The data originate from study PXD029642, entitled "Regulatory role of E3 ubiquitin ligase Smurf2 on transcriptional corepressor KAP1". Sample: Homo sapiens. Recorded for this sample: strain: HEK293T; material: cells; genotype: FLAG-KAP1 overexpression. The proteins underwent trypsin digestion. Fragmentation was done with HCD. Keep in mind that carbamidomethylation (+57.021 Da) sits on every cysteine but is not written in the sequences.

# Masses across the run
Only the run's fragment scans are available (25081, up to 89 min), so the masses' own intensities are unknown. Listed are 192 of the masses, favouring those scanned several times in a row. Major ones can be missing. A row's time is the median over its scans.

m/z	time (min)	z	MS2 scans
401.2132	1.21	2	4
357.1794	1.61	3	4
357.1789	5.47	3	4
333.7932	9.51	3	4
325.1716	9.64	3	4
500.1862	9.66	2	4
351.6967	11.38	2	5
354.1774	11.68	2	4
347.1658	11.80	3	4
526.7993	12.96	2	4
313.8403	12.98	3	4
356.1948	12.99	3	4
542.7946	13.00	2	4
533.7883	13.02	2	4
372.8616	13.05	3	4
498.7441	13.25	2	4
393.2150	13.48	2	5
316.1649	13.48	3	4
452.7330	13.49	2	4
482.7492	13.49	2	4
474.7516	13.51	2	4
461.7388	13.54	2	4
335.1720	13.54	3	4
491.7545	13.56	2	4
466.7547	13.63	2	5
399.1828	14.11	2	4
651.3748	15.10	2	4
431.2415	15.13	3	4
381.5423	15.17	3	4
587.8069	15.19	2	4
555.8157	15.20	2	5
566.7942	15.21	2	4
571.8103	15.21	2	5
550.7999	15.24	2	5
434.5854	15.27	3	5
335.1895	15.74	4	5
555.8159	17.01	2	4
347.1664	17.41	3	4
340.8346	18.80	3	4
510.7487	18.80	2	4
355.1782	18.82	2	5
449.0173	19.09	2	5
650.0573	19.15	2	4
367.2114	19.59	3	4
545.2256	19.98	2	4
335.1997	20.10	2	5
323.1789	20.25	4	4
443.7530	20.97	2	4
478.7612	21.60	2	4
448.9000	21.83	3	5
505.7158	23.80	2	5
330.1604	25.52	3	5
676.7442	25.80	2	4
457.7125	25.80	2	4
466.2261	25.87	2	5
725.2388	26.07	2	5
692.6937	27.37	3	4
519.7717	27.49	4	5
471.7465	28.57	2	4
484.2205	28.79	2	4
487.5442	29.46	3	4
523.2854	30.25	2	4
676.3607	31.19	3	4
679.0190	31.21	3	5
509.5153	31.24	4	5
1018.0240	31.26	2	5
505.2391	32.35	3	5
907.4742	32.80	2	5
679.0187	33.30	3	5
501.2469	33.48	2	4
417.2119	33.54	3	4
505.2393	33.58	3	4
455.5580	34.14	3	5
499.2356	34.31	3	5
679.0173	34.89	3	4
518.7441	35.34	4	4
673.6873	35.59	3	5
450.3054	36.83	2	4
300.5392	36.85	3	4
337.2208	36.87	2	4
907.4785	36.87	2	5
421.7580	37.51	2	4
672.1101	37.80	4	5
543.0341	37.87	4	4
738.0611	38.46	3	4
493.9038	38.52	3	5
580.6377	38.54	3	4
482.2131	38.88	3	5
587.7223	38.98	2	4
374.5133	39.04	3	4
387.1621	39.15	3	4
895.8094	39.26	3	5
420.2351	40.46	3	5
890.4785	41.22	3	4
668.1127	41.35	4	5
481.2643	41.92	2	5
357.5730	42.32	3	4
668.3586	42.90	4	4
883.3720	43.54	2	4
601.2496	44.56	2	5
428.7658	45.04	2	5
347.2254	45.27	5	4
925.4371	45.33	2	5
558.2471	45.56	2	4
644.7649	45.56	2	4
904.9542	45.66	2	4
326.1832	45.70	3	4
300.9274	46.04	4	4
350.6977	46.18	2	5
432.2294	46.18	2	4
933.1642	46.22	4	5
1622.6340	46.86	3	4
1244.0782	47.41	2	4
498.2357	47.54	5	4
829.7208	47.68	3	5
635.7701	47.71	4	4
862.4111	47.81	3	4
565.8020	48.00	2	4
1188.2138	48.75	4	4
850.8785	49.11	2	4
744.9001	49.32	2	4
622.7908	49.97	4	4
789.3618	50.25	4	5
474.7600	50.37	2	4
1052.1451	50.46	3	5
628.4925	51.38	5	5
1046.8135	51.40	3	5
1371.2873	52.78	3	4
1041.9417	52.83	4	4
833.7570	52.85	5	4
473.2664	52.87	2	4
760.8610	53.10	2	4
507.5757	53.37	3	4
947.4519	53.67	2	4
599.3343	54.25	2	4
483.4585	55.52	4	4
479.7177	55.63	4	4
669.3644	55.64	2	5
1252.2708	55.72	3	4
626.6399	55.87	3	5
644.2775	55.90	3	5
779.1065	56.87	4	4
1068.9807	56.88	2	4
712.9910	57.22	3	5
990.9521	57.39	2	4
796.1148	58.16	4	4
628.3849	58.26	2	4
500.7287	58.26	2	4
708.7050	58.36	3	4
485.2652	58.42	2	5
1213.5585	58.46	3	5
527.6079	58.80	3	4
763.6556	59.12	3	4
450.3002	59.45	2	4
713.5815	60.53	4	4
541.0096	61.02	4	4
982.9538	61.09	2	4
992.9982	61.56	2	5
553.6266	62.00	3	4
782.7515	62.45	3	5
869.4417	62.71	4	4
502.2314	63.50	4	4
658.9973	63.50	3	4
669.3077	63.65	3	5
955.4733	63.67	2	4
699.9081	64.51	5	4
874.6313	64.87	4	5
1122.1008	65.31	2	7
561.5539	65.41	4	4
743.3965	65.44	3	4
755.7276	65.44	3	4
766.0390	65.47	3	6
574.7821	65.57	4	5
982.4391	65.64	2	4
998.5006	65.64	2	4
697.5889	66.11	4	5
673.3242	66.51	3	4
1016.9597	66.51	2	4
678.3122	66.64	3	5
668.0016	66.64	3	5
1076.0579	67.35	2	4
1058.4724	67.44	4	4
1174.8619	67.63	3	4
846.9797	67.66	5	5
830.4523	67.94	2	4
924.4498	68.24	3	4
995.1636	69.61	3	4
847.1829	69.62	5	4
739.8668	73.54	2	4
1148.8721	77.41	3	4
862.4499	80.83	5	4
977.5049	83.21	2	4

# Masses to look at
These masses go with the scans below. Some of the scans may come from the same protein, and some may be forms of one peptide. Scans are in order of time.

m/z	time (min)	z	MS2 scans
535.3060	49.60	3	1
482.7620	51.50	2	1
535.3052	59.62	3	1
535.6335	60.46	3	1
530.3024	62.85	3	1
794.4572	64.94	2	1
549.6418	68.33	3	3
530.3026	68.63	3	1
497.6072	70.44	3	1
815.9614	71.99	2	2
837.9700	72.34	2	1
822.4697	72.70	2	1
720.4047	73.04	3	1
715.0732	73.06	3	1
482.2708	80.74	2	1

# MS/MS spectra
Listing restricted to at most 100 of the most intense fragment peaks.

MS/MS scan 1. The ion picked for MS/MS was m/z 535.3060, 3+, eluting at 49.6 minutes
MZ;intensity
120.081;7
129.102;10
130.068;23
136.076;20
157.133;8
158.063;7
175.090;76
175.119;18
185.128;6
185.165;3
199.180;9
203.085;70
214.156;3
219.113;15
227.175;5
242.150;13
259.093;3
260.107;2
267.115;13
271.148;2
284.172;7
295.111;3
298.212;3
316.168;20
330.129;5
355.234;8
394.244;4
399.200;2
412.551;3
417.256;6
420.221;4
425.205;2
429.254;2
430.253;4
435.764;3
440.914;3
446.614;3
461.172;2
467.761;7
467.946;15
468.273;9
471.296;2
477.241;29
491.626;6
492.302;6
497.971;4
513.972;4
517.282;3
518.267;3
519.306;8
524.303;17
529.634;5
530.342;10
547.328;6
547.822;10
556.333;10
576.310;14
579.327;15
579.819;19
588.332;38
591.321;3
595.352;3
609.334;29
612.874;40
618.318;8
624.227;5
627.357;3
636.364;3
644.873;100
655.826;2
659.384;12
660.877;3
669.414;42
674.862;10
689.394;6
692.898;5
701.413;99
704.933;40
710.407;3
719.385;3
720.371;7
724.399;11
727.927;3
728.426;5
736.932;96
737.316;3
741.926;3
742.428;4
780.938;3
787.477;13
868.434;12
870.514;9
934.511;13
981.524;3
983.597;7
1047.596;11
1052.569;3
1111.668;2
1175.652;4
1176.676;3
Assigned peaks: 157.133 (internal AI-CO), 175.090 (a2), 175.119 (y1), 185.128 (internal AI), 199.180 (internal IL-CO), 203.085 (b2), 214.156 (internal LQ-CO), 227.175 (internal IL), 242.150 (internal LQ), 298.212 (internal AIL), 316.168 (b3), 355.234 (internal ILQ), 394.244 (y6^2), 417.256 (y3), 429.254 (b4), 430.253 (y10^3), 435.764 (y7-CH4SO^2), 467.761 (y7^2), 467.946 (y11^3), 491.626 (y12^3), 492.302 (y8-CH4SO^2), 513.972 (precursor-CH4SO^3), 517.282 (internal QIM[+15.9949]K), 518.267 (internal IM[+15.9949]KE), 524.303 (y8^2), 529.634 (precursor-NH3^3), 530.342 (y4), 556.333 (y9-CH4SO^2), 579.327 (y9-H2O^2), 579.819 (y9-NH3^2), 588.332 (y9^2), 612.874 (y10-CH4SO^2), 636.364 (y10-NH3^2), 644.873 (y10^2), 659.384 (y5), 669.414 (y11-CH4SO^2), 692.898 (y11-NH3^2), 701.413 (y11^2), 704.933 (y12-CH4SO^2), 727.927 (y12-H2O^2), 728.426 (y12-NH3^2), 736.932 (y12^2), 787.477 (y6), 870.514 (y7-CH4SO), 934.511 (y7), 983.597 (y8-CH4SO), 1047.596 (y8), 1175.652 (y9)
Proposed sequence: MAILQIM[+15.9949]KELNKR
Est. probability: 0.99
Likely also present: DAKLDKAQIHDLVLVGGSTR, charge 4, m/z 534.80; its peaks: 420.221 (y4), 477.241 (y5), 576.310 (y6), 689.394 (y7)

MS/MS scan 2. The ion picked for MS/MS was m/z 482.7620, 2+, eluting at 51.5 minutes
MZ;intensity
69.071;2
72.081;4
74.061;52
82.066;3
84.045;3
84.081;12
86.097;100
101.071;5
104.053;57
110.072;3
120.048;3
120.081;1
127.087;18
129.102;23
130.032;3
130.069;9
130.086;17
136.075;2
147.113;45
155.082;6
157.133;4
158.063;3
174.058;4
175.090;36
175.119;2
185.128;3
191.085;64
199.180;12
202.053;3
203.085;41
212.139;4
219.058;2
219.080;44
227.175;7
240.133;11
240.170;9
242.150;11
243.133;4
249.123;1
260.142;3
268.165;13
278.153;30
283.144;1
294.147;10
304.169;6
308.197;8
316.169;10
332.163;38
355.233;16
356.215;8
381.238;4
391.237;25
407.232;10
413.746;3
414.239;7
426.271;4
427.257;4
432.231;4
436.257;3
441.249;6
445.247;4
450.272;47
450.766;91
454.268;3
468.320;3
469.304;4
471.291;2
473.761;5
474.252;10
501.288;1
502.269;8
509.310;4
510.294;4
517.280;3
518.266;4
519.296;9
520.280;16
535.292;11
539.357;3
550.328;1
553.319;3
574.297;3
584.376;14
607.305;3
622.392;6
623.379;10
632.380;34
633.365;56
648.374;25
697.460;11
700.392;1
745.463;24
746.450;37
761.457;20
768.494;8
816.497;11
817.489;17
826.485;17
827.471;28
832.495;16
Assigned peaks: 84.081 (imm K-NH3), 86.097 (imm L/I), 104.053 (imm M), 120.048 (a1), 129.102 (y1-H2O), 130.086 (y1-NH3), 147.113 (y1), 155.082 (b2-CH4SO), 157.133 (internal AI-CO), 185.128 (internal AI), 191.085 (a2), 199.180 (internal IL-CO), 219.080 (b2), 227.175 (internal IL), 243.133 (internal LQ[+0.9840]), 260.142 (y2-H2O), 268.165 (b3-CH4SO), 278.153 (y2), 304.169 (a3), 332.163 (b3), 356.215 (internal ILQ[+0.9840]), 391.237 (y3), 427.257 (internal AILQ[+0.9840]), 445.247 (b4), 450.766 (precursor-CH4SO^2), 469.304 (internal ILQ[+0.9840]I), 473.761 (precursor-H2O^2), 474.252 (precursor-NH3^2), 502.269 (y4-H2O), 510.294 (b5-CH4SO), 520.280 (y4), 623.379 (b6-CH4SO), 633.365 (y5), 746.450 (y6), 817.489 (y7)
Proposed sequence: M[+15.9949]AILQ[+0.9840]IMK
Est. probability: 0.98

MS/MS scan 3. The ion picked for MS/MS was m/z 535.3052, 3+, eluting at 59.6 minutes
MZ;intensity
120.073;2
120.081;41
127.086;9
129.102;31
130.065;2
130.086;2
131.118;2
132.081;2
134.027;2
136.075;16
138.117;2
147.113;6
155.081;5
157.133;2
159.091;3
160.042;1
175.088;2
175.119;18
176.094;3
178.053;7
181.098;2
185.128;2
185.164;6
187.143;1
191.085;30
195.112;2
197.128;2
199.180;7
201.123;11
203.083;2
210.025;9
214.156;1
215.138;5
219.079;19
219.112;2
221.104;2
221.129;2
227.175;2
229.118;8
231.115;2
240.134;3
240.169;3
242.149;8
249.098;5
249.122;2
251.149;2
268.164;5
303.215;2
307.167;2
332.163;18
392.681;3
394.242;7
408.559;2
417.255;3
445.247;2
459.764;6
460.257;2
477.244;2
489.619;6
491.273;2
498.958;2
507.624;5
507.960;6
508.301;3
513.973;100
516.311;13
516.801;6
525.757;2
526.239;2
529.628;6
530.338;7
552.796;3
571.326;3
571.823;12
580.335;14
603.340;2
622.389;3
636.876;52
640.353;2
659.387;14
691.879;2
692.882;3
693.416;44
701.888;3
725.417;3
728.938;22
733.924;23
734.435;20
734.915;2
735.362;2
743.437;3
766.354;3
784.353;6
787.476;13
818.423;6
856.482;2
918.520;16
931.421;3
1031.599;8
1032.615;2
Same precursor as scan 1, but 10 min later. A modification may sit on another residue here, which would move the fragments between the two sites. The peaks in common include that scan's y1, y3, y4, y5, y6 and y6^2.
Assigned peaks: 155.081 (b2-CH4SO), 157.133 (internal AI-CO), 175.119 (y1), 185.128 (internal AI), 191.085 (a2), 199.180 (internal IL-CO), 214.156 (internal LQ-CO), 219.079 (b2), 227.175 (internal IL), 242.149 (internal LQ), 268.164 (b3-CH4SO), 303.215 (y2), 332.163 (b3), 394.242 (y6^2), 417.255 (y3), 445.247 (b4), 459.764 (y7^2), 513.973 (precursor-CH4SO^3), 516.311 (y8^2), 529.628 (precursor-NH3^3), 530.338 (y4), 571.326 (y9-H2O^2), 571.823 (y9-NH3^2), 580.335 (y9^2), 622.389 (b6-CH4SO), 636.876 (y10^2), 659.387 (y5), 693.416 (y11^2), 728.938 (y12^2), 787.476 (y6), 918.520 (y7), 1031.599 (y8)
Proposed sequence: M[+15.9949]AILQIMKELNKR
Est. probability: 0.99

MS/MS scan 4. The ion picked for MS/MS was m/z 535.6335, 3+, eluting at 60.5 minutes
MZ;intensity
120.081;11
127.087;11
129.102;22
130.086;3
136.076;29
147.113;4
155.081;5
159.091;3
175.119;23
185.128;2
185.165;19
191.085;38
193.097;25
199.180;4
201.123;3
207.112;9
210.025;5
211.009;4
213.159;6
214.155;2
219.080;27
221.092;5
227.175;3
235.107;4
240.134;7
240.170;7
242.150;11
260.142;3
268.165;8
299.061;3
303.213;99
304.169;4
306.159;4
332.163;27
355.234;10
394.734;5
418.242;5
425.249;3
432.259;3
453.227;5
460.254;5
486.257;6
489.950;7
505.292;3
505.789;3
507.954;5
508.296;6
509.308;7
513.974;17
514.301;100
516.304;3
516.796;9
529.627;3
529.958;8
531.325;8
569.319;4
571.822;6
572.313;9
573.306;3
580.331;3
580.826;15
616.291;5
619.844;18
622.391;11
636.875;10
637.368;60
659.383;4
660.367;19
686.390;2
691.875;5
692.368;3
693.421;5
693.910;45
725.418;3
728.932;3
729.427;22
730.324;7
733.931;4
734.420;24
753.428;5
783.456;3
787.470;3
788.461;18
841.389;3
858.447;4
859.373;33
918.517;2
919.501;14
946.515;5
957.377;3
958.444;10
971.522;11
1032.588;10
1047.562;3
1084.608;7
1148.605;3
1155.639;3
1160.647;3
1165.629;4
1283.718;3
Relative to scan 1, the neutral mass is about 0.98 Da heavier. Shared peaks include scan 1's y1. Moved by the same mass, divided by the ion's charge: that scan's y3 to 418.242, y4 to 531.325, y5 to 660.367, y6 to 788.461, y6^2 to 394.734.
Assigned peaks: 155.081 (b2-CH4SO), 175.119 (y1), 185.128 (internal AI), 191.085 (a2), 199.180 (internal IL-CO), 214.155 (internal LQ-CO), 219.080 (b2), 227.175 (internal IL), 242.150 (internal LQ), 260.142 (internal MK), 268.165 (b3-CH4SO), 303.213 (y2), 304.169 (a3), 332.163 (b3), 355.234 (internal ILQ), 394.734 (y6^2), 418.242 (y3), 425.249 (y10^3), 460.254 (y7^2), 486.257 (internal KELN[+0.9840]), 509.308 (b5-CH4SO), 514.301 (y4-NH3), 516.796 (y8^2), 529.627 (precursor-H2O^3), 529.958 (precursor-NH3^3), 531.325 (y4), 571.822 (y9-H2O^2), 572.313 (y9-NH3^2), 573.306 (b5), 580.826 (y9^2), 622.391 (b6-CH4SO), 637.368 (y10^2), 660.367 (y5), 686.390 (b6), 693.910 (y11^2), 729.427 (y12^2), 753.428 (b7-CH4SO), 788.461 (y6), 919.501 (y7), 1032.588 (y8), 1160.647 (y9)
Proposed sequence: M[+15.9949]AILQIMKELN[+0.9840]KR
Est. probability: 0.99

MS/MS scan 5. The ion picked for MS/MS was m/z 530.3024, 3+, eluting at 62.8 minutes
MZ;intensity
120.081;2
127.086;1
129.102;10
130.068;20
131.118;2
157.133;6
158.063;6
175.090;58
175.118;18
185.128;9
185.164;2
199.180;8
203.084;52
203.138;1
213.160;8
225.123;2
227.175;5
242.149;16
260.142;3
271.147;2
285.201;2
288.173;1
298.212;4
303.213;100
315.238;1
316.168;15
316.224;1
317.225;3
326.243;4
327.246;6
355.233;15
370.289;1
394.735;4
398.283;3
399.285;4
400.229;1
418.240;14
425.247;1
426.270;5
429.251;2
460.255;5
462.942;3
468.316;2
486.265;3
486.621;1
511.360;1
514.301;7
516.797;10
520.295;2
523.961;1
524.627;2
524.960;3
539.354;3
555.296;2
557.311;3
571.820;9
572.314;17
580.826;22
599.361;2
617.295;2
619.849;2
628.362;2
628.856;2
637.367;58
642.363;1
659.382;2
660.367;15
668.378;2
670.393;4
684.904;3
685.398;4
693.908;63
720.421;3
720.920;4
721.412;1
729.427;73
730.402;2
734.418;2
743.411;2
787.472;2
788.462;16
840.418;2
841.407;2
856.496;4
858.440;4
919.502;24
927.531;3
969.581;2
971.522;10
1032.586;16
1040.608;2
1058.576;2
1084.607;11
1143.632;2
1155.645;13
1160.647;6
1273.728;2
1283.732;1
Relative to scan 4, this peptide measures about 15.99 Da lighter. The peaks in common include that scan's y8, y8^2, y9, y9^2, y10^2, y10^3, y11^2 and y12^2. Moved by the same mass: that scan's b2 to 203.084, b3 to 316.168, b5 to 557.311, b6 to 670.393.
Assigned peaks: 157.133 (internal AI-CO), 175.090 (a2), 175.118 (y1), 185.128 (internal AI), 199.180 (internal IL-CO), 203.084 (b2), 227.175 (internal IL), 242.149 (internal LQ), 260.142 (internal MK), 285.201 (y2-H2O), 288.173 (a3), 298.212 (internal AIL), 303.213 (y2), 316.168 (b3), 355.233 (internal ILQ), 394.735 (y6^2), 400.229 (y3-H2O), 418.240 (y3), 425.247 (y10^3), 426.270 (internal AILQ), 429.251 (b4), 460.255 (y7^2), 462.942 (y11^3), 468.316 (internal ILQI), 486.621 (y12^3), 514.301 (y4-NH3), 516.797 (y8^2), 524.627 (precursor-NH3^3), 524.960 (precursor-NH3^3+i), 557.311 (b5), 571.820 (y9-H2O^2), 572.314 (y9-NH3^2), 580.826 (y9^2), 628.362 (y10-H2O^2), 628.856 (y10-NH3^2), 637.367 (y10^2), 660.367 (y5), 670.393 (b6), 684.904 (y11-H2O^2), 685.398 (y11-NH3^2), 693.908 (y11^2), 720.421 (y12-H2O^2), 720.920 (y12-NH3^2), 729.427 (y12^2), 788.462 (y6), 919.502 (y7), 1032.586 (y8), 1058.576 (b9), 1160.647 (y9), 1273.728 (y10)
Proposed sequence: MAILQIMKELN[+0.9840]KR
Est. probability: 0.99

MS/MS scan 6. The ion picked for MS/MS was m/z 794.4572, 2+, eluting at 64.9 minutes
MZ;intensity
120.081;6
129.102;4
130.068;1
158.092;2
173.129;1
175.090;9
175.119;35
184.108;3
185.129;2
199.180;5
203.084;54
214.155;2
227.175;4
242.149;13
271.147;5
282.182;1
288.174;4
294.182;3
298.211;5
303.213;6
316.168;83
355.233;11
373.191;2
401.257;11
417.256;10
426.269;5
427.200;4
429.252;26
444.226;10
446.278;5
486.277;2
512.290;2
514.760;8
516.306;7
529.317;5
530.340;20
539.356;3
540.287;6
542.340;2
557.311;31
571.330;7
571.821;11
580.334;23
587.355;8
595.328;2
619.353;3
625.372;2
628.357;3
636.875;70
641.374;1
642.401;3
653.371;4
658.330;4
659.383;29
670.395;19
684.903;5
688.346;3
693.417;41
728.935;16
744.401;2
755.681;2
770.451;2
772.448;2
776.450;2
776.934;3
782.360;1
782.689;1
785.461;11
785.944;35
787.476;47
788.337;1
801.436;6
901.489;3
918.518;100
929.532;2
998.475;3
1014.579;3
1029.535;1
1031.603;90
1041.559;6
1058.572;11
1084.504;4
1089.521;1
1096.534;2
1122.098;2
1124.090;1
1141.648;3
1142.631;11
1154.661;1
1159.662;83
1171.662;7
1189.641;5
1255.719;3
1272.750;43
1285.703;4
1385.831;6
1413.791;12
Relative to scan 5, this peptide measures about 0.99 Da lighter. The peaks in common include that scan's b2, b3, b4, b5, b6, b9, y1 and y2. Moved by the same mass: that scan's y3 to 417.256, y5 to 659.383, y6 to 787.476, y7 to 918.518, y8 to 1031.603.
Assigned peaks: 158.092 (y1-NH3), 175.090 (a2), 175.119 (y1), 185.129 (internal AI), 199.180 (internal IL-CO), 203.084 (b2), 214.155 (internal LQ-CO), 227.175 (internal IL), 242.149 (internal LQ), 288.174 (a3), 298.211 (internal AIL), 303.213 (y2), 316.168 (b3), 355.233 (internal ILQ), 373.191 (internal QIM), 401.257 (a4), 417.256 (y3), 426.269 (internal AILQ), 429.252 (b4), 486.277 (internal LQIM), 516.306 (y8^2), 529.317 (a5), 530.340 (y4), 540.287 (b5-NH3), 557.311 (b5), 571.330 (y9-H2O^2), 571.821 (y9-NH3^2), 580.334 (y9^2), 628.357 (y10-NH3^2), 636.875 (y10^2), 641.374 (y5-H2O), 642.401 (a6), 653.371 (b6-NH3), 659.383 (y5), 670.395 (b6), 684.903 (y11-NH3^2), 693.417 (y11^2), 728.935 (y12^2), 770.451 (y6-NH3), 785.944 (precursor-NH3^2), 787.476 (y6), 801.436 (b7), 901.489 (y7-NH3), 918.518 (y7), 929.532 (b8), 1014.579 (y8-NH3), 1031.603 (y8), 1058.572 (b9), 1141.648 (y9-H2O), 1142.631 (y9-NH3), 1159.662 (y9), 1171.662 (b10), 1255.719 (y10-NH3), 1272.750 (y10), 1285.703 (b11), 1385.831 (y11), 1413.791 (b12)
Proposed sequence: MAILQIMKELNKR
Est. probability: 0.99

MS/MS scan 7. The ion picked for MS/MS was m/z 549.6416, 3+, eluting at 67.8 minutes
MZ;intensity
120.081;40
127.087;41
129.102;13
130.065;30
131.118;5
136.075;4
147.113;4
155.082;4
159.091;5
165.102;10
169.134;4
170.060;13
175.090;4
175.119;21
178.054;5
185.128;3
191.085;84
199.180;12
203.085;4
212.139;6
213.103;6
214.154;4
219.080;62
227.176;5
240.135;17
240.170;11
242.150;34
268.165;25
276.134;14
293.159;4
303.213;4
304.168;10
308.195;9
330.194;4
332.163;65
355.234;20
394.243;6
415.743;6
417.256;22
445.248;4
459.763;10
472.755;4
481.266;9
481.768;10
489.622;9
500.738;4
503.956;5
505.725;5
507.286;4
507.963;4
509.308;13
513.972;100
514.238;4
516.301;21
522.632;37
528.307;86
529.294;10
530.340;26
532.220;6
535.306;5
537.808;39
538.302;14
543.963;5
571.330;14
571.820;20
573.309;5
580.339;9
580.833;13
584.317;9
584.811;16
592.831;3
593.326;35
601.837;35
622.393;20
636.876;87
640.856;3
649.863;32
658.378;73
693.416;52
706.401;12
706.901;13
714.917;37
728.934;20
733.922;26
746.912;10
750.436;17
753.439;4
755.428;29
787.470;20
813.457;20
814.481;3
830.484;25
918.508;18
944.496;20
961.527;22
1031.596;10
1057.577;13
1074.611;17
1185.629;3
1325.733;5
Compared with scan 1, this peptide measures about 43.01 Da heavier. Recurring here: scan 1's y1, y3 and y4. Shifted by that mass, divided by the ion's charge: scan 1's y6 to 830.484, y6^2 to 415.743.
Assigned peaks: 155.082 (b2-CH4SO), 175.119 (y1), 185.128 (internal AI), 191.085 (a2), 199.180 (internal IL-CO), 214.154 (internal LQ-CO), 219.080 (b2), 227.176 (internal IL), 242.150 (internal LQ), 268.165 (b3-CH4SO), 303.213 (y2), 304.168 (a3), 330.194 (y5^2), 332.163 (b3), 355.234 (internal ILQ), 415.743 (y6^2), 417.256 (y3), 445.248 (b4), 472.755 (y7-NH3^2), 481.266 (y7^2), 481.768 (y7^2+i), 509.308 (b5-CH4SO), 528.307 (precursor-CH4SO^3), 529.294 (y8-NH3^2), 530.340 (y4), 537.808 (y8^2), 543.963 (precursor-NH3^3), 573.309 (b5), 592.831 (y9-H2O^2), 593.326 (y9-NH3^2), 601.837 (y9^2), 622.393 (b6-CH4SO), 649.863 (y10-NH3^2), 658.378 (y10^2), 706.401 (y11-NH3^2), 706.901 (y11-NH3^2+i), 714.917 (y11^2), 750.436 (y12^2), 813.457 (y6-NH3), 830.484 (y6), 944.496 (y7-NH3), 961.527 (y7), 1057.577 (y8-NH3), 1074.611 (y8), 1185.629 (y9-NH3)
Proposed sequence: M[+15.9949]AILQIMK[+43.0058]ELNKR
Est. probability: 0.85
Competing matches: anything else, 0.15

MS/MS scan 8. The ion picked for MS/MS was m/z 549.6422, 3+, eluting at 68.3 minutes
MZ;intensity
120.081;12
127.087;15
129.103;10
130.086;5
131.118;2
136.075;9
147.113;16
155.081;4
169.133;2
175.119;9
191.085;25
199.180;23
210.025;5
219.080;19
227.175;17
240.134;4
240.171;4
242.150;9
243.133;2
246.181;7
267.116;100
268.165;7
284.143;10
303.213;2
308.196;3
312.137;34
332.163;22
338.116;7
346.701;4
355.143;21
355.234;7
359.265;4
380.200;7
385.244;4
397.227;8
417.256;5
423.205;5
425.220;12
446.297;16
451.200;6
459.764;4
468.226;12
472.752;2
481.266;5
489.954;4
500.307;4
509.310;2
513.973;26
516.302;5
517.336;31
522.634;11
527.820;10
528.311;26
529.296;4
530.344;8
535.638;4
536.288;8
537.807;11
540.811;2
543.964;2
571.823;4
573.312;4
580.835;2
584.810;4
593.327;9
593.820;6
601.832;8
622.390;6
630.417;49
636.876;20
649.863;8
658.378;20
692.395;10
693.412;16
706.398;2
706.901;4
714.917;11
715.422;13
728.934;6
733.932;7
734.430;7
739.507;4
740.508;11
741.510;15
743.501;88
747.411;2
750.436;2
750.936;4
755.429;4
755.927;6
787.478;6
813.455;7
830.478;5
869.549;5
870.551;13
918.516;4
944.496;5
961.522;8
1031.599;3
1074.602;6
The same precursor as scan 7. Recurring here: scan 7's y7, y7^2, y8, y8^2, y9^2, y10^2, y11^2 and y12^2.
Assigned peaks: 155.081 (b2-CH4SO), 175.119 (y1), 191.085 (a2), 219.080 (b2), 268.165 (b3-CH4SO), 303.213 (y2), 332.163 (b3), 417.256 (y3), 472.752 (y7-NH3^2), 481.266 (y7^2), 509.310 (b5-CH4SO), 529.296 (y8-NH3^2), 530.344 (y4), 537.807 (y8^2), 543.964 (precursor-NH3^3), 573.312 (b5), 593.327 (y9-NH3^2), 601.832 (y9^2), 622.390 (b6-CH4SO), 649.863 (y10-NH3^2), 658.378 (y10^2), 706.398 (y11-NH3^2), 714.917 (y11^2), 715.422 (y11^2+i), 750.436 (y12^2), 813.455 (y6-NH3), 830.478 (y6), 944.496 (y7-NH3), 961.522 (y7), 1074.602 (y8)
Proposed sequence: M[+15.9949]AILQIMK[+43.0058]ELNKR
Est. probability: 0.85
Competing matches: anything else, 0.15

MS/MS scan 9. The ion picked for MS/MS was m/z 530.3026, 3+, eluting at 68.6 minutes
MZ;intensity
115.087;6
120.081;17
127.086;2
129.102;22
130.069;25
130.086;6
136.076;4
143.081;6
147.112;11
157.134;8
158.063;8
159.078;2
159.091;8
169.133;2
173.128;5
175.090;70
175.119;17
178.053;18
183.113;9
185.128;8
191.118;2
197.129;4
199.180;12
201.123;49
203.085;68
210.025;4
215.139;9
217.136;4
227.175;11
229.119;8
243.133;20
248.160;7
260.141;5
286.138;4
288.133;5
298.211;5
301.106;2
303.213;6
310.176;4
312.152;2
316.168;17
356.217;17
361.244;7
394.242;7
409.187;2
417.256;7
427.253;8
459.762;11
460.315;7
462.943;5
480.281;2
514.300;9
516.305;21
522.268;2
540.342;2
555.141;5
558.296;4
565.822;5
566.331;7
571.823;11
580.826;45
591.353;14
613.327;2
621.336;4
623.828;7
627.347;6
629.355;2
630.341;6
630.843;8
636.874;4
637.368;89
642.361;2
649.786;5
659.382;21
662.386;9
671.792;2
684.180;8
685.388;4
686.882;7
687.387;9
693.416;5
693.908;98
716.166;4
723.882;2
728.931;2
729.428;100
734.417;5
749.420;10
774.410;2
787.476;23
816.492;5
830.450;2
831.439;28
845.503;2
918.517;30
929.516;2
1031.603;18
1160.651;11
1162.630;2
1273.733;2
The same precursor as scan 5, but 6 min later. A modification may sit on another residue here, which would move the fragments between the two sites. Recurring here: scan 5's y2, y9, y9^2, y10, y10^2, y11^2, y11^3 and y12^2.
Assigned peaks: 157.134 (internal AI-CO), 175.090 (a2), 175.119 (y1), 185.128 (internal AI), 199.180 (internal IL-CO), 203.085 (b2), 215.139 (internal LQ[+0.9840]-CO), 227.175 (internal IL), 243.133 (internal LQ[+0.9840]), 260.141 (internal MK), 298.211 (internal AIL), 303.213 (y2), 316.168 (b3), 356.217 (internal ILQ[+0.9840]), 394.242 (y6^2), 417.256 (y3), 427.253 (internal AILQ[+0.9840]), 459.762 (y7^2), 462.943 (y11^3), 516.305 (y8^2), 558.296 (b5), 571.823 (y9-H2O^2), 580.826 (y9^2), 637.368 (y10^2), 642.361 (y5-NH3), 659.382 (y5), 693.908 (y11^2), 729.428 (y12^2), 787.476 (y6), 918.517 (y7), 1031.603 (y8), 1160.651 (y9), 1273.733 (y10)
Proposed sequence: MAILQ[+0.9840]IMKELNKR
Est. probability: 0.99

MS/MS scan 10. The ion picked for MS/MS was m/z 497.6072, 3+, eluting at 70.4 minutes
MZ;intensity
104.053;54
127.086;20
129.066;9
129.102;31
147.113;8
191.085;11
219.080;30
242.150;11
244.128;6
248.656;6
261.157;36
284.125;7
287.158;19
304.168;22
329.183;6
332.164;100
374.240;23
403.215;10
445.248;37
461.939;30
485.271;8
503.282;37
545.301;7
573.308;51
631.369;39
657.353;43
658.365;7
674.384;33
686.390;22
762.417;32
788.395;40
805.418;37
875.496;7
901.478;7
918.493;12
Relative to scan 7, this peptide measures about 156.10 Da lighter. Shared peaks include scan 7's b2, b3, b4 and b5. Shifted by that mass: that scan's y2 to 147.113 (y1 here), y3 to 261.157 (y2 here), y4 to 374.240 (y3 here), y6 to 674.384 (y5 here), y7 to 805.418 (y6 here).
Assigned peaks: 104.053 (imm M), 129.102 (y1-H2O), 147.113 (y1), 191.085 (a2), 219.080 (b2), 242.150 (internal LQ), 244.128 (y2-NH3), 261.157 (y2), 304.168 (a3), 329.183 (y5-NH3^2), 332.164 (b3), 374.240 (y3), 403.215 (y6^2), 445.248 (b4), 485.271 (y4-H2O), 503.282 (y4), 573.308 (b5), 657.353 (y5-NH3), 674.384 (y5), 686.390 (b6), 788.395 (y6-NH3), 805.418 (y6), 901.478 (y7-NH3)
Proposed sequence: M[+15.9949]AILQIMK[+43.0058]ELNK
Est. probability: 0.90

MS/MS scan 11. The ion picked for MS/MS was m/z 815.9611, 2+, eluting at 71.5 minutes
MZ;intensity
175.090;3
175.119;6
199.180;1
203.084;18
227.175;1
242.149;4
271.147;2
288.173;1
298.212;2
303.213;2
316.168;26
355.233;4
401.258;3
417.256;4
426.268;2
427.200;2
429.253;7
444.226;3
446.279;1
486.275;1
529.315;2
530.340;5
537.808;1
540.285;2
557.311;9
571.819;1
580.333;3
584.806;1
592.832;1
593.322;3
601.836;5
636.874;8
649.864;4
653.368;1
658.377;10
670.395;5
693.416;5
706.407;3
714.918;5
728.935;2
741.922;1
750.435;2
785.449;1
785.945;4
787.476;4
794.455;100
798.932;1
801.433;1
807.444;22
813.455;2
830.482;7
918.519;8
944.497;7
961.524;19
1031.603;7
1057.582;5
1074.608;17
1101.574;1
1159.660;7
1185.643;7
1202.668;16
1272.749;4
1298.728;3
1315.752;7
Against scan 7, the neutral mass is about 16.00 Da lighter. Shared peaks include that scan's y6, y7, y8, y8^2, y9^2, y10^2, y11^2 and y12^2. Moved by the same mass: that scan's b2 to 203.084, b3 to 316.168, b4 to 429.253, b5 to 557.311.
Assigned peaks: 175.090 (a2), 175.119 (y1), 199.180 (internal IL-CO), 203.084 (b2), 227.175 (internal IL), 242.149 (internal LQ), 288.173 (a3), 298.212 (internal AIL), 303.213 (y2), 316.168 (b3), 355.233 (internal ILQ), 401.258 (a4), 417.256 (y3), 426.268 (internal AILQ), 429.253 (b4), 486.275 (internal LQIM), 529.315 (a5), 530.340 (y4), 537.808 (y8^2), 540.285 (b5-NH3), 557.311 (b5), 592.832 (y9-H2O^2), 593.322 (y9-NH3^2), 601.836 (y9^2), 649.864 (y10-NH3^2), 653.368 (b6-NH3), 658.377 (y10^2), 670.395 (b6), 706.407 (y11-NH3^2), 714.918 (y11^2), 741.922 (y12-NH3^2), 750.435 (y12^2), 801.433 (b7), 807.444 (precursor-NH3^2), 813.455 (y6-NH3), 830.482 (y6), 944.497 (y7-NH3), 961.524 (y7), 1057.582 (y8-NH3), 1074.608 (y8), 1101.574 (b9), 1185.643 (y9-NH3), 1202.668 (y9), 1298.728 (y10-NH3), 1315.752 (y10)
Proposed sequence: MAILQIMK[+43.0058]ELNKR
Est. probability: 0.90

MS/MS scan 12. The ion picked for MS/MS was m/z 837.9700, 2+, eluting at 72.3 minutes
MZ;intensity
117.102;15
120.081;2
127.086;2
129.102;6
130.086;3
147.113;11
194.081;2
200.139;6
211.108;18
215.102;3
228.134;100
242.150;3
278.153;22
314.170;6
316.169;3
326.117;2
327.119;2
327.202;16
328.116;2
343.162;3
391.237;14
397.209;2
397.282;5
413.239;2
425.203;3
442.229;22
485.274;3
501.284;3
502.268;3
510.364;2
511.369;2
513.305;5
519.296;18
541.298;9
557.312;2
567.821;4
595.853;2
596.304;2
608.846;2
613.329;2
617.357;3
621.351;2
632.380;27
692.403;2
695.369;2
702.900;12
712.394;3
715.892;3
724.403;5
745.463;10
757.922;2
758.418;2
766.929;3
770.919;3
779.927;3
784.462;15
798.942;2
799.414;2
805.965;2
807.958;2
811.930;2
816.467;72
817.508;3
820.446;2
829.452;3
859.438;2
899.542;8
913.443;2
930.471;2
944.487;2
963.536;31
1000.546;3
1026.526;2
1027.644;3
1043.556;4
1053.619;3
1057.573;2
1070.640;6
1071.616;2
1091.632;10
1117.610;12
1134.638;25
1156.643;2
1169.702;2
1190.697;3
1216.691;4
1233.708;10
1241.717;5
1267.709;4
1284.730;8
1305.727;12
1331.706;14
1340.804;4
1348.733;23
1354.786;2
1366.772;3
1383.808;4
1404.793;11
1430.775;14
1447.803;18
Compared with scan 2, this peptide measures about 710.42 Da heavier. Recurring here: scan 2's y1, y2 and y3.
Assigned peaks: 129.102 (y1-H2O), 130.086 (y1-NH3), 147.113 (y1), 200.139 (a2), 211.108 (b2-NH3), 215.102 (internal VD), 228.134 (b2), 242.150 (internal LQ), 278.153 (y2), 314.170 (internal VDV), 327.202 (b3), 343.162 (internal QVD), 391.237 (y3), 425.203 (b4-NH3), 442.229 (b4), 485.274 (internal VDVK[+43.0058]), 501.284 (y4-H2O), 502.268 (y4-NH3), 513.305 (a5), 519.296 (y4), 541.298 (b5), 567.821 (y9^2), 608.846 (y10-NH3^2), 617.357 (y10^2), 632.380 (y5), 692.403 (y12-CH4SO^2), 695.369 (b6-NH3), 712.394 (b6), 715.892 (y12-NH3^2), 724.403 (y12^2), 745.463 (y6), 779.927 (y13-NH3^2), 805.965 (precursor-CH4SO^2), 829.452 (precursor-NH3^2), 859.438 (b7), 899.542 (y8-CH4SO), 913.443 (b8-NH3), 930.471 (b8), 963.536 (y8), 1026.526 (b9-NH3), 1043.556 (b9), 1070.640 (y9-CH4SO), 1117.610 (y9-NH3), 1134.638 (y9), 1156.643 (b10), 1169.702 (y10-CH4SO), 1233.708 (y10), 1284.730 (y11-CH4SO), 1331.706 (y11-NH3), 1348.733 (y11), 1383.808 (y12-CH4SO), 1430.775 (y12-NH3), 1447.803 (y12)
Proposed sequence: VQVDVK[+43.0058]M[+15.9949]AILQIMK
Est. probability: 0.90

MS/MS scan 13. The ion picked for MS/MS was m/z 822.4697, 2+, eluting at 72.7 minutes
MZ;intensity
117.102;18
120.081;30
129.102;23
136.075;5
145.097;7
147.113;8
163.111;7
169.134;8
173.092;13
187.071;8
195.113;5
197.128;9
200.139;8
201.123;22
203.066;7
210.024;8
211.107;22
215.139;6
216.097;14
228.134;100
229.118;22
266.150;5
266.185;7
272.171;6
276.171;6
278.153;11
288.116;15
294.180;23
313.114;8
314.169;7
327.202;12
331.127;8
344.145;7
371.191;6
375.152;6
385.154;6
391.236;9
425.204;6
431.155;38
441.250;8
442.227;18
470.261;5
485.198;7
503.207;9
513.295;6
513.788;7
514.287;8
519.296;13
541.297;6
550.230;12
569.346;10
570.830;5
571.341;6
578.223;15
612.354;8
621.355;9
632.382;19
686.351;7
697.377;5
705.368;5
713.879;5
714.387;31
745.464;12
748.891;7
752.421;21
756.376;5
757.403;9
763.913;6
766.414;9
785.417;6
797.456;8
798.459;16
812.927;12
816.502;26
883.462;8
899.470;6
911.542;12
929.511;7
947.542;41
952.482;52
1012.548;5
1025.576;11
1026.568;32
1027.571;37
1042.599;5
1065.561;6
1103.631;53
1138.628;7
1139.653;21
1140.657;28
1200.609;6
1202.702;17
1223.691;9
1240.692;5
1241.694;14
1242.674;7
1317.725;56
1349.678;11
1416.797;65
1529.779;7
Relative to scan 12, this peptide measures about 31.00 Da lighter. Recurring here: that scan's b4, b5, y1, y2, y3, y4, y5 and y6. Shifted by that mass: that scan's b8 to 899.470, b9 to 1012.548, y9 to 1103.631, y10 to 1202.702, y11 to 1317.725.
Assigned peaks: 129.102 (y1-H2O), 147.113 (y1), 200.139 (a2), 211.107 (b2-NH3), 228.134 (b2), 278.153 (y2), 314.169 (internal VDV), 327.202 (b3), 371.191 (internal DVK[+27.9949]), 391.236 (y3), 425.204 (b4-NH3), 442.227 (b4), 470.261 (internal VDVK[+27.9949]), 519.296 (y4), 541.297 (b5), 632.382 (y5), 745.464 (y6), 816.502 (y7), 899.470 (b8), 947.542 (y8), 1012.548 (b9), 1103.631 (y9), 1202.702 (y10), 1317.725 (y11), 1416.797 (y12)
Proposed sequence: VQVDVK[+27.9949]MAILQIMK
Est. probability: 0.90

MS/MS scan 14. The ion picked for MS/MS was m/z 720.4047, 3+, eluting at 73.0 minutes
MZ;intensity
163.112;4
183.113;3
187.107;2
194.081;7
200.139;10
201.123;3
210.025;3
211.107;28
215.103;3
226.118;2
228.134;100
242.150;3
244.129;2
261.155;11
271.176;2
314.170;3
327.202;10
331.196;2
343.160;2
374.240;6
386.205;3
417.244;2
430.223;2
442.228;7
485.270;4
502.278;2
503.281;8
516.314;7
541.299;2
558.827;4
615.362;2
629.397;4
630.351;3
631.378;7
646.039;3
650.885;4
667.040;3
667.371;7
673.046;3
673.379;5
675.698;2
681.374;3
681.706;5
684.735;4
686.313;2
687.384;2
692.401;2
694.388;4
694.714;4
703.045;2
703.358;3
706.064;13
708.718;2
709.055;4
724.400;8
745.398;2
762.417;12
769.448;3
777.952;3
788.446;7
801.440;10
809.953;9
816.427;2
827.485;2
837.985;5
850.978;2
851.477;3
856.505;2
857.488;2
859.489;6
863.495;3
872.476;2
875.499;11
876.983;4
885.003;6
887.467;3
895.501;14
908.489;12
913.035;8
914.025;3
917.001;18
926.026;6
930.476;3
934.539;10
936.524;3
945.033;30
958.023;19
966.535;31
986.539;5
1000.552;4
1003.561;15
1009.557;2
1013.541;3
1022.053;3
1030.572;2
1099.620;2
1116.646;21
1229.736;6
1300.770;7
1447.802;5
Relative to scan 12, this peptide measures about 484.27 Da heavier. The peaks in common include that scan's b2, b3, b4, b5 and b8. Shifted by that mass: scan 12's y1 to 631.378 (y5 here), y2 to 762.417 (y6 here), y3 to 875.499 (y7 here), y4 to 1003.561 (y8 here), y5 to 1116.646 (y9 here).
Assigned peaks: 187.107 (internal VD-CO), 200.139 (a2), 211.107 (b2-NH3), 215.103 (internal VD), 228.134 (b2), 242.150 (internal LQ), 244.129 (y2-NH3), 261.155 (y2), 271.176 (internal VK[+43.0058]), 314.170 (internal VDV), 327.202 (b3), 343.160 (internal QVD), 374.240 (y3), 386.205 (internal DVK[+43.0058]), 430.223 (b7^2), 442.228 (b4), 485.270 (y4-H2O), 502.278 (y8^2), 503.281 (y4), 541.299 (b5), 558.827 (y9^2), 615.362 (y10^2), 631.378 (y5), 650.885 (y11^2), 687.384 (y17^3), 692.401 (y12-CH4SO^2), 694.388 (b6-H2O), 724.400 (y12^2), 745.398 (y6-NH3), 762.417 (y6), 777.952 (y13-CH4SO^2), 801.440 (y13-NH3^2), 809.953 (y13^2), 827.485 (y14-CH4SO^2), 850.978 (y14-NH3^2), 851.477 (y14-NH3^2+i), 857.488 (y7-H2O), 859.489 (y14^2), 875.499 (y7), 885.003 (y15-CH4SO^2), 908.489 (y15-NH3^2), 917.001 (y15^2), 930.476 (b8), 934.539 (y16-CH4SO^2), 958.023 (y16-NH3^2), 966.535 (y16^2), 986.539 (y8-NH3), 1003.561 (y8), 1022.053 (y17-NH3^2), 1030.572 (y17^2), 1099.620 (y9-NH3), 1116.646 (y9), 1229.736 (y10), 1300.770 (y11), 1447.802 (y12)
Proposed sequence: VQVDVK[+43.0058]M[+15.9949]AILQIMKELNK
Est. probability: 0.90

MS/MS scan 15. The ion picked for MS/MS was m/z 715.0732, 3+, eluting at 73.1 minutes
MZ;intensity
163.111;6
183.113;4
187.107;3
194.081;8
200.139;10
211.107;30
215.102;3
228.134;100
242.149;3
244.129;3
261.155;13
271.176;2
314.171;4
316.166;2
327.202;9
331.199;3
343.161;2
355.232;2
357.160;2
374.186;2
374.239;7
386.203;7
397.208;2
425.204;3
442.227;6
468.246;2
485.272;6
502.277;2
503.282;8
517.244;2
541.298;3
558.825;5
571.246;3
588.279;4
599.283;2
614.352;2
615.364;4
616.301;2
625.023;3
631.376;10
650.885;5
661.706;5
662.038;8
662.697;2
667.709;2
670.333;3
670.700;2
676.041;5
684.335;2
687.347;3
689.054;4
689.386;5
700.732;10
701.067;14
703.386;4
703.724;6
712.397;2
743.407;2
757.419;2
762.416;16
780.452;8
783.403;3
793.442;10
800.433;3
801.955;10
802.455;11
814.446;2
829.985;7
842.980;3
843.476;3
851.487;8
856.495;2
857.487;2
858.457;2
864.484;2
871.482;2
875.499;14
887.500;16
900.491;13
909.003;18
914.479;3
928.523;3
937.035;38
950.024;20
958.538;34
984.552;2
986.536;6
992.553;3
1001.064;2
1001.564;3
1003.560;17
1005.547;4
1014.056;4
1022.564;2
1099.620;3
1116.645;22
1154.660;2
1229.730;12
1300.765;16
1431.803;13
Compared with scan 14, this peptide measures about 15.99 Da lighter. Shared peaks include scan 14's y7, y8, y9, y9^2, y10, y10^2, y11 and y11^2. Moved by the same mass, divided by the ion's charge: that scan's b8 to 914.479, y12 to 1431.803, y13^2 to 801.955, y14^2 to 851.487, y15^2 to 909.003.
Assigned peaks: 187.107 (internal VD-CO), 200.139 (a2), 211.107 (b2-NH3), 215.102 (internal VD), 228.134 (b2), 242.149 (internal LQ), 244.129 (y2-NH3), 261.155 (y2), 271.176 (internal VK[+43.0058]), 314.171 (internal VDV), 316.166 (internal MAI), 327.202 (b3), 343.161 (internal QVD), 355.232 (internal ILQ), 374.186 (internal K[+43.0058]MA), 374.239 (y3), 386.203 (internal DVK[+43.0058]), 425.204 (b4-NH3), 442.227 (b4), 485.272 (y4-H2O), 503.282 (y4), 517.244 (internal DVK[+43.0058]M), 541.298 (b5), 558.825 (y9^2), 614.352 (y5-NH3), 615.364 (y10^2), 631.376 (y5), 650.885 (y11^2), 712.397 (b6), 762.416 (y6), 793.442 (y13-NH3^2), 801.955 (y13^2), 802.455 (y13^2+i), 842.980 (y14-NH3^2), 843.476 (y14-NH3^2+i), 851.487 (y14^2), 857.487 (y7-H2O), 875.499 (y7), 900.491 (y15-NH3^2), 909.003 (y15^2), 914.479 (b8), 950.024 (y16-NH3^2), 958.538 (y16^2), 986.536 (y8-NH3), 1003.560 (y8), 1014.056 (y17-NH3^2), 1022.564 (y17^2), 1099.620 (y9-NH3), 1116.645 (y9), 1229.730 (y10), 1300.765 (y11), 1431.803 (y12)
Proposed sequence: VQVDVK[+43.0058]MAILQIMKELNK
Est. probability: 0.90

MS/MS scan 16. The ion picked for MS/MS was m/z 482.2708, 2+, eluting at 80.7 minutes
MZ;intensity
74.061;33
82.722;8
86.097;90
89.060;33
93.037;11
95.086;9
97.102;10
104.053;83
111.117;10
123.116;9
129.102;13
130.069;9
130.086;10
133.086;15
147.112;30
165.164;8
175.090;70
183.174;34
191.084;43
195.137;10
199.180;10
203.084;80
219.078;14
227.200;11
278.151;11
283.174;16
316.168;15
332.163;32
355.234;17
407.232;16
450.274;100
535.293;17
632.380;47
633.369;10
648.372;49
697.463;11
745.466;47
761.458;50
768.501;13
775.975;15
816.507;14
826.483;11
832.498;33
Relative to scan 1, this peptide measures about 640.37 Da lighter. Shared peaks include that scan's b2 and b3. Moved by the same mass: scan 1's y6 to 147.112 (y1 here), y8 to 407.232 (y3 here), y9 to 535.293 (y4 here).
Assigned peaks: 86.097 (imm L/I), 104.053 (imm M), 129.102 (y1-H2O), 130.086 (y1-NH3), 147.112 (y1), 175.090 (a2), 203.084 (b2), 316.168 (b3), 355.234 (internal ILQ), 407.232 (y3), 450.274 (precursor-CH4SO^2), 535.293 (y4), 648.372 (y5), 697.463 (y6-CH4SO), 761.458 (y6), 768.501 (y7-CH4SO), 832.498 (y7)
Proposed sequence: MAILQIM[+15.9949]K
Est. probability: 0.99

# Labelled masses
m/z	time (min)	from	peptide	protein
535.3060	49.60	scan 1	MAILQIM[+15.9949]KELNKR	TRIM28
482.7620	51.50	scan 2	M[+15.9949]AILQ[+0.9840]IMK	TRIM28
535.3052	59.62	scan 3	M[+15.9949]AILQIMKELNKR	TRIM28
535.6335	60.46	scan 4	M[+15.9949]AILQIMKELN[+0.9840]KR	TRIM28
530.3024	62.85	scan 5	MAILQIMKELN[+0.9840]KR	TRIM28
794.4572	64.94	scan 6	MAILQIMKELNKR	TRIM28
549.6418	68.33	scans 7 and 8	M[+15.9949]AILQIMK[+43.0058]ELNKR	TRIM28
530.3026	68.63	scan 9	MAILQ[+0.9840]IMKELNKR	TRIM28
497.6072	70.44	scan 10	M[+15.9949]AILQIMK[+43.0058]ELNK	TRIM28
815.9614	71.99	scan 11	MAILQIMK[+43.0058]ELNKR	TRIM28
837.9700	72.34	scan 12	VQVDVK[+43.0058]M[+15.9949]AILQIMK	TRIM28
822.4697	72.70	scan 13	VQVDVK[+27.9949]MAILQIMK	TRIM28
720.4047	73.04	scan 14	VQVDVK[+43.0058]M[+15.9949]AILQIMKELNK	TRIM28
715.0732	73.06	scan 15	VQVDVK[+43.0058]MAILQIMKELNK	TRIM28
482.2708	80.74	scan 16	MAILQIM[+15.9949]K	TRIM28

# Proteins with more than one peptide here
- Scans 1, 2, 3, 4, 5, 6, 7, 8, 9, 10, 11, 12, 13, 14, 15 and 16: 5 peptides of Transcription intermediary factor 1-beta (TRIM28, Q13263). These scans cover residues 291-309 of its 835 residues.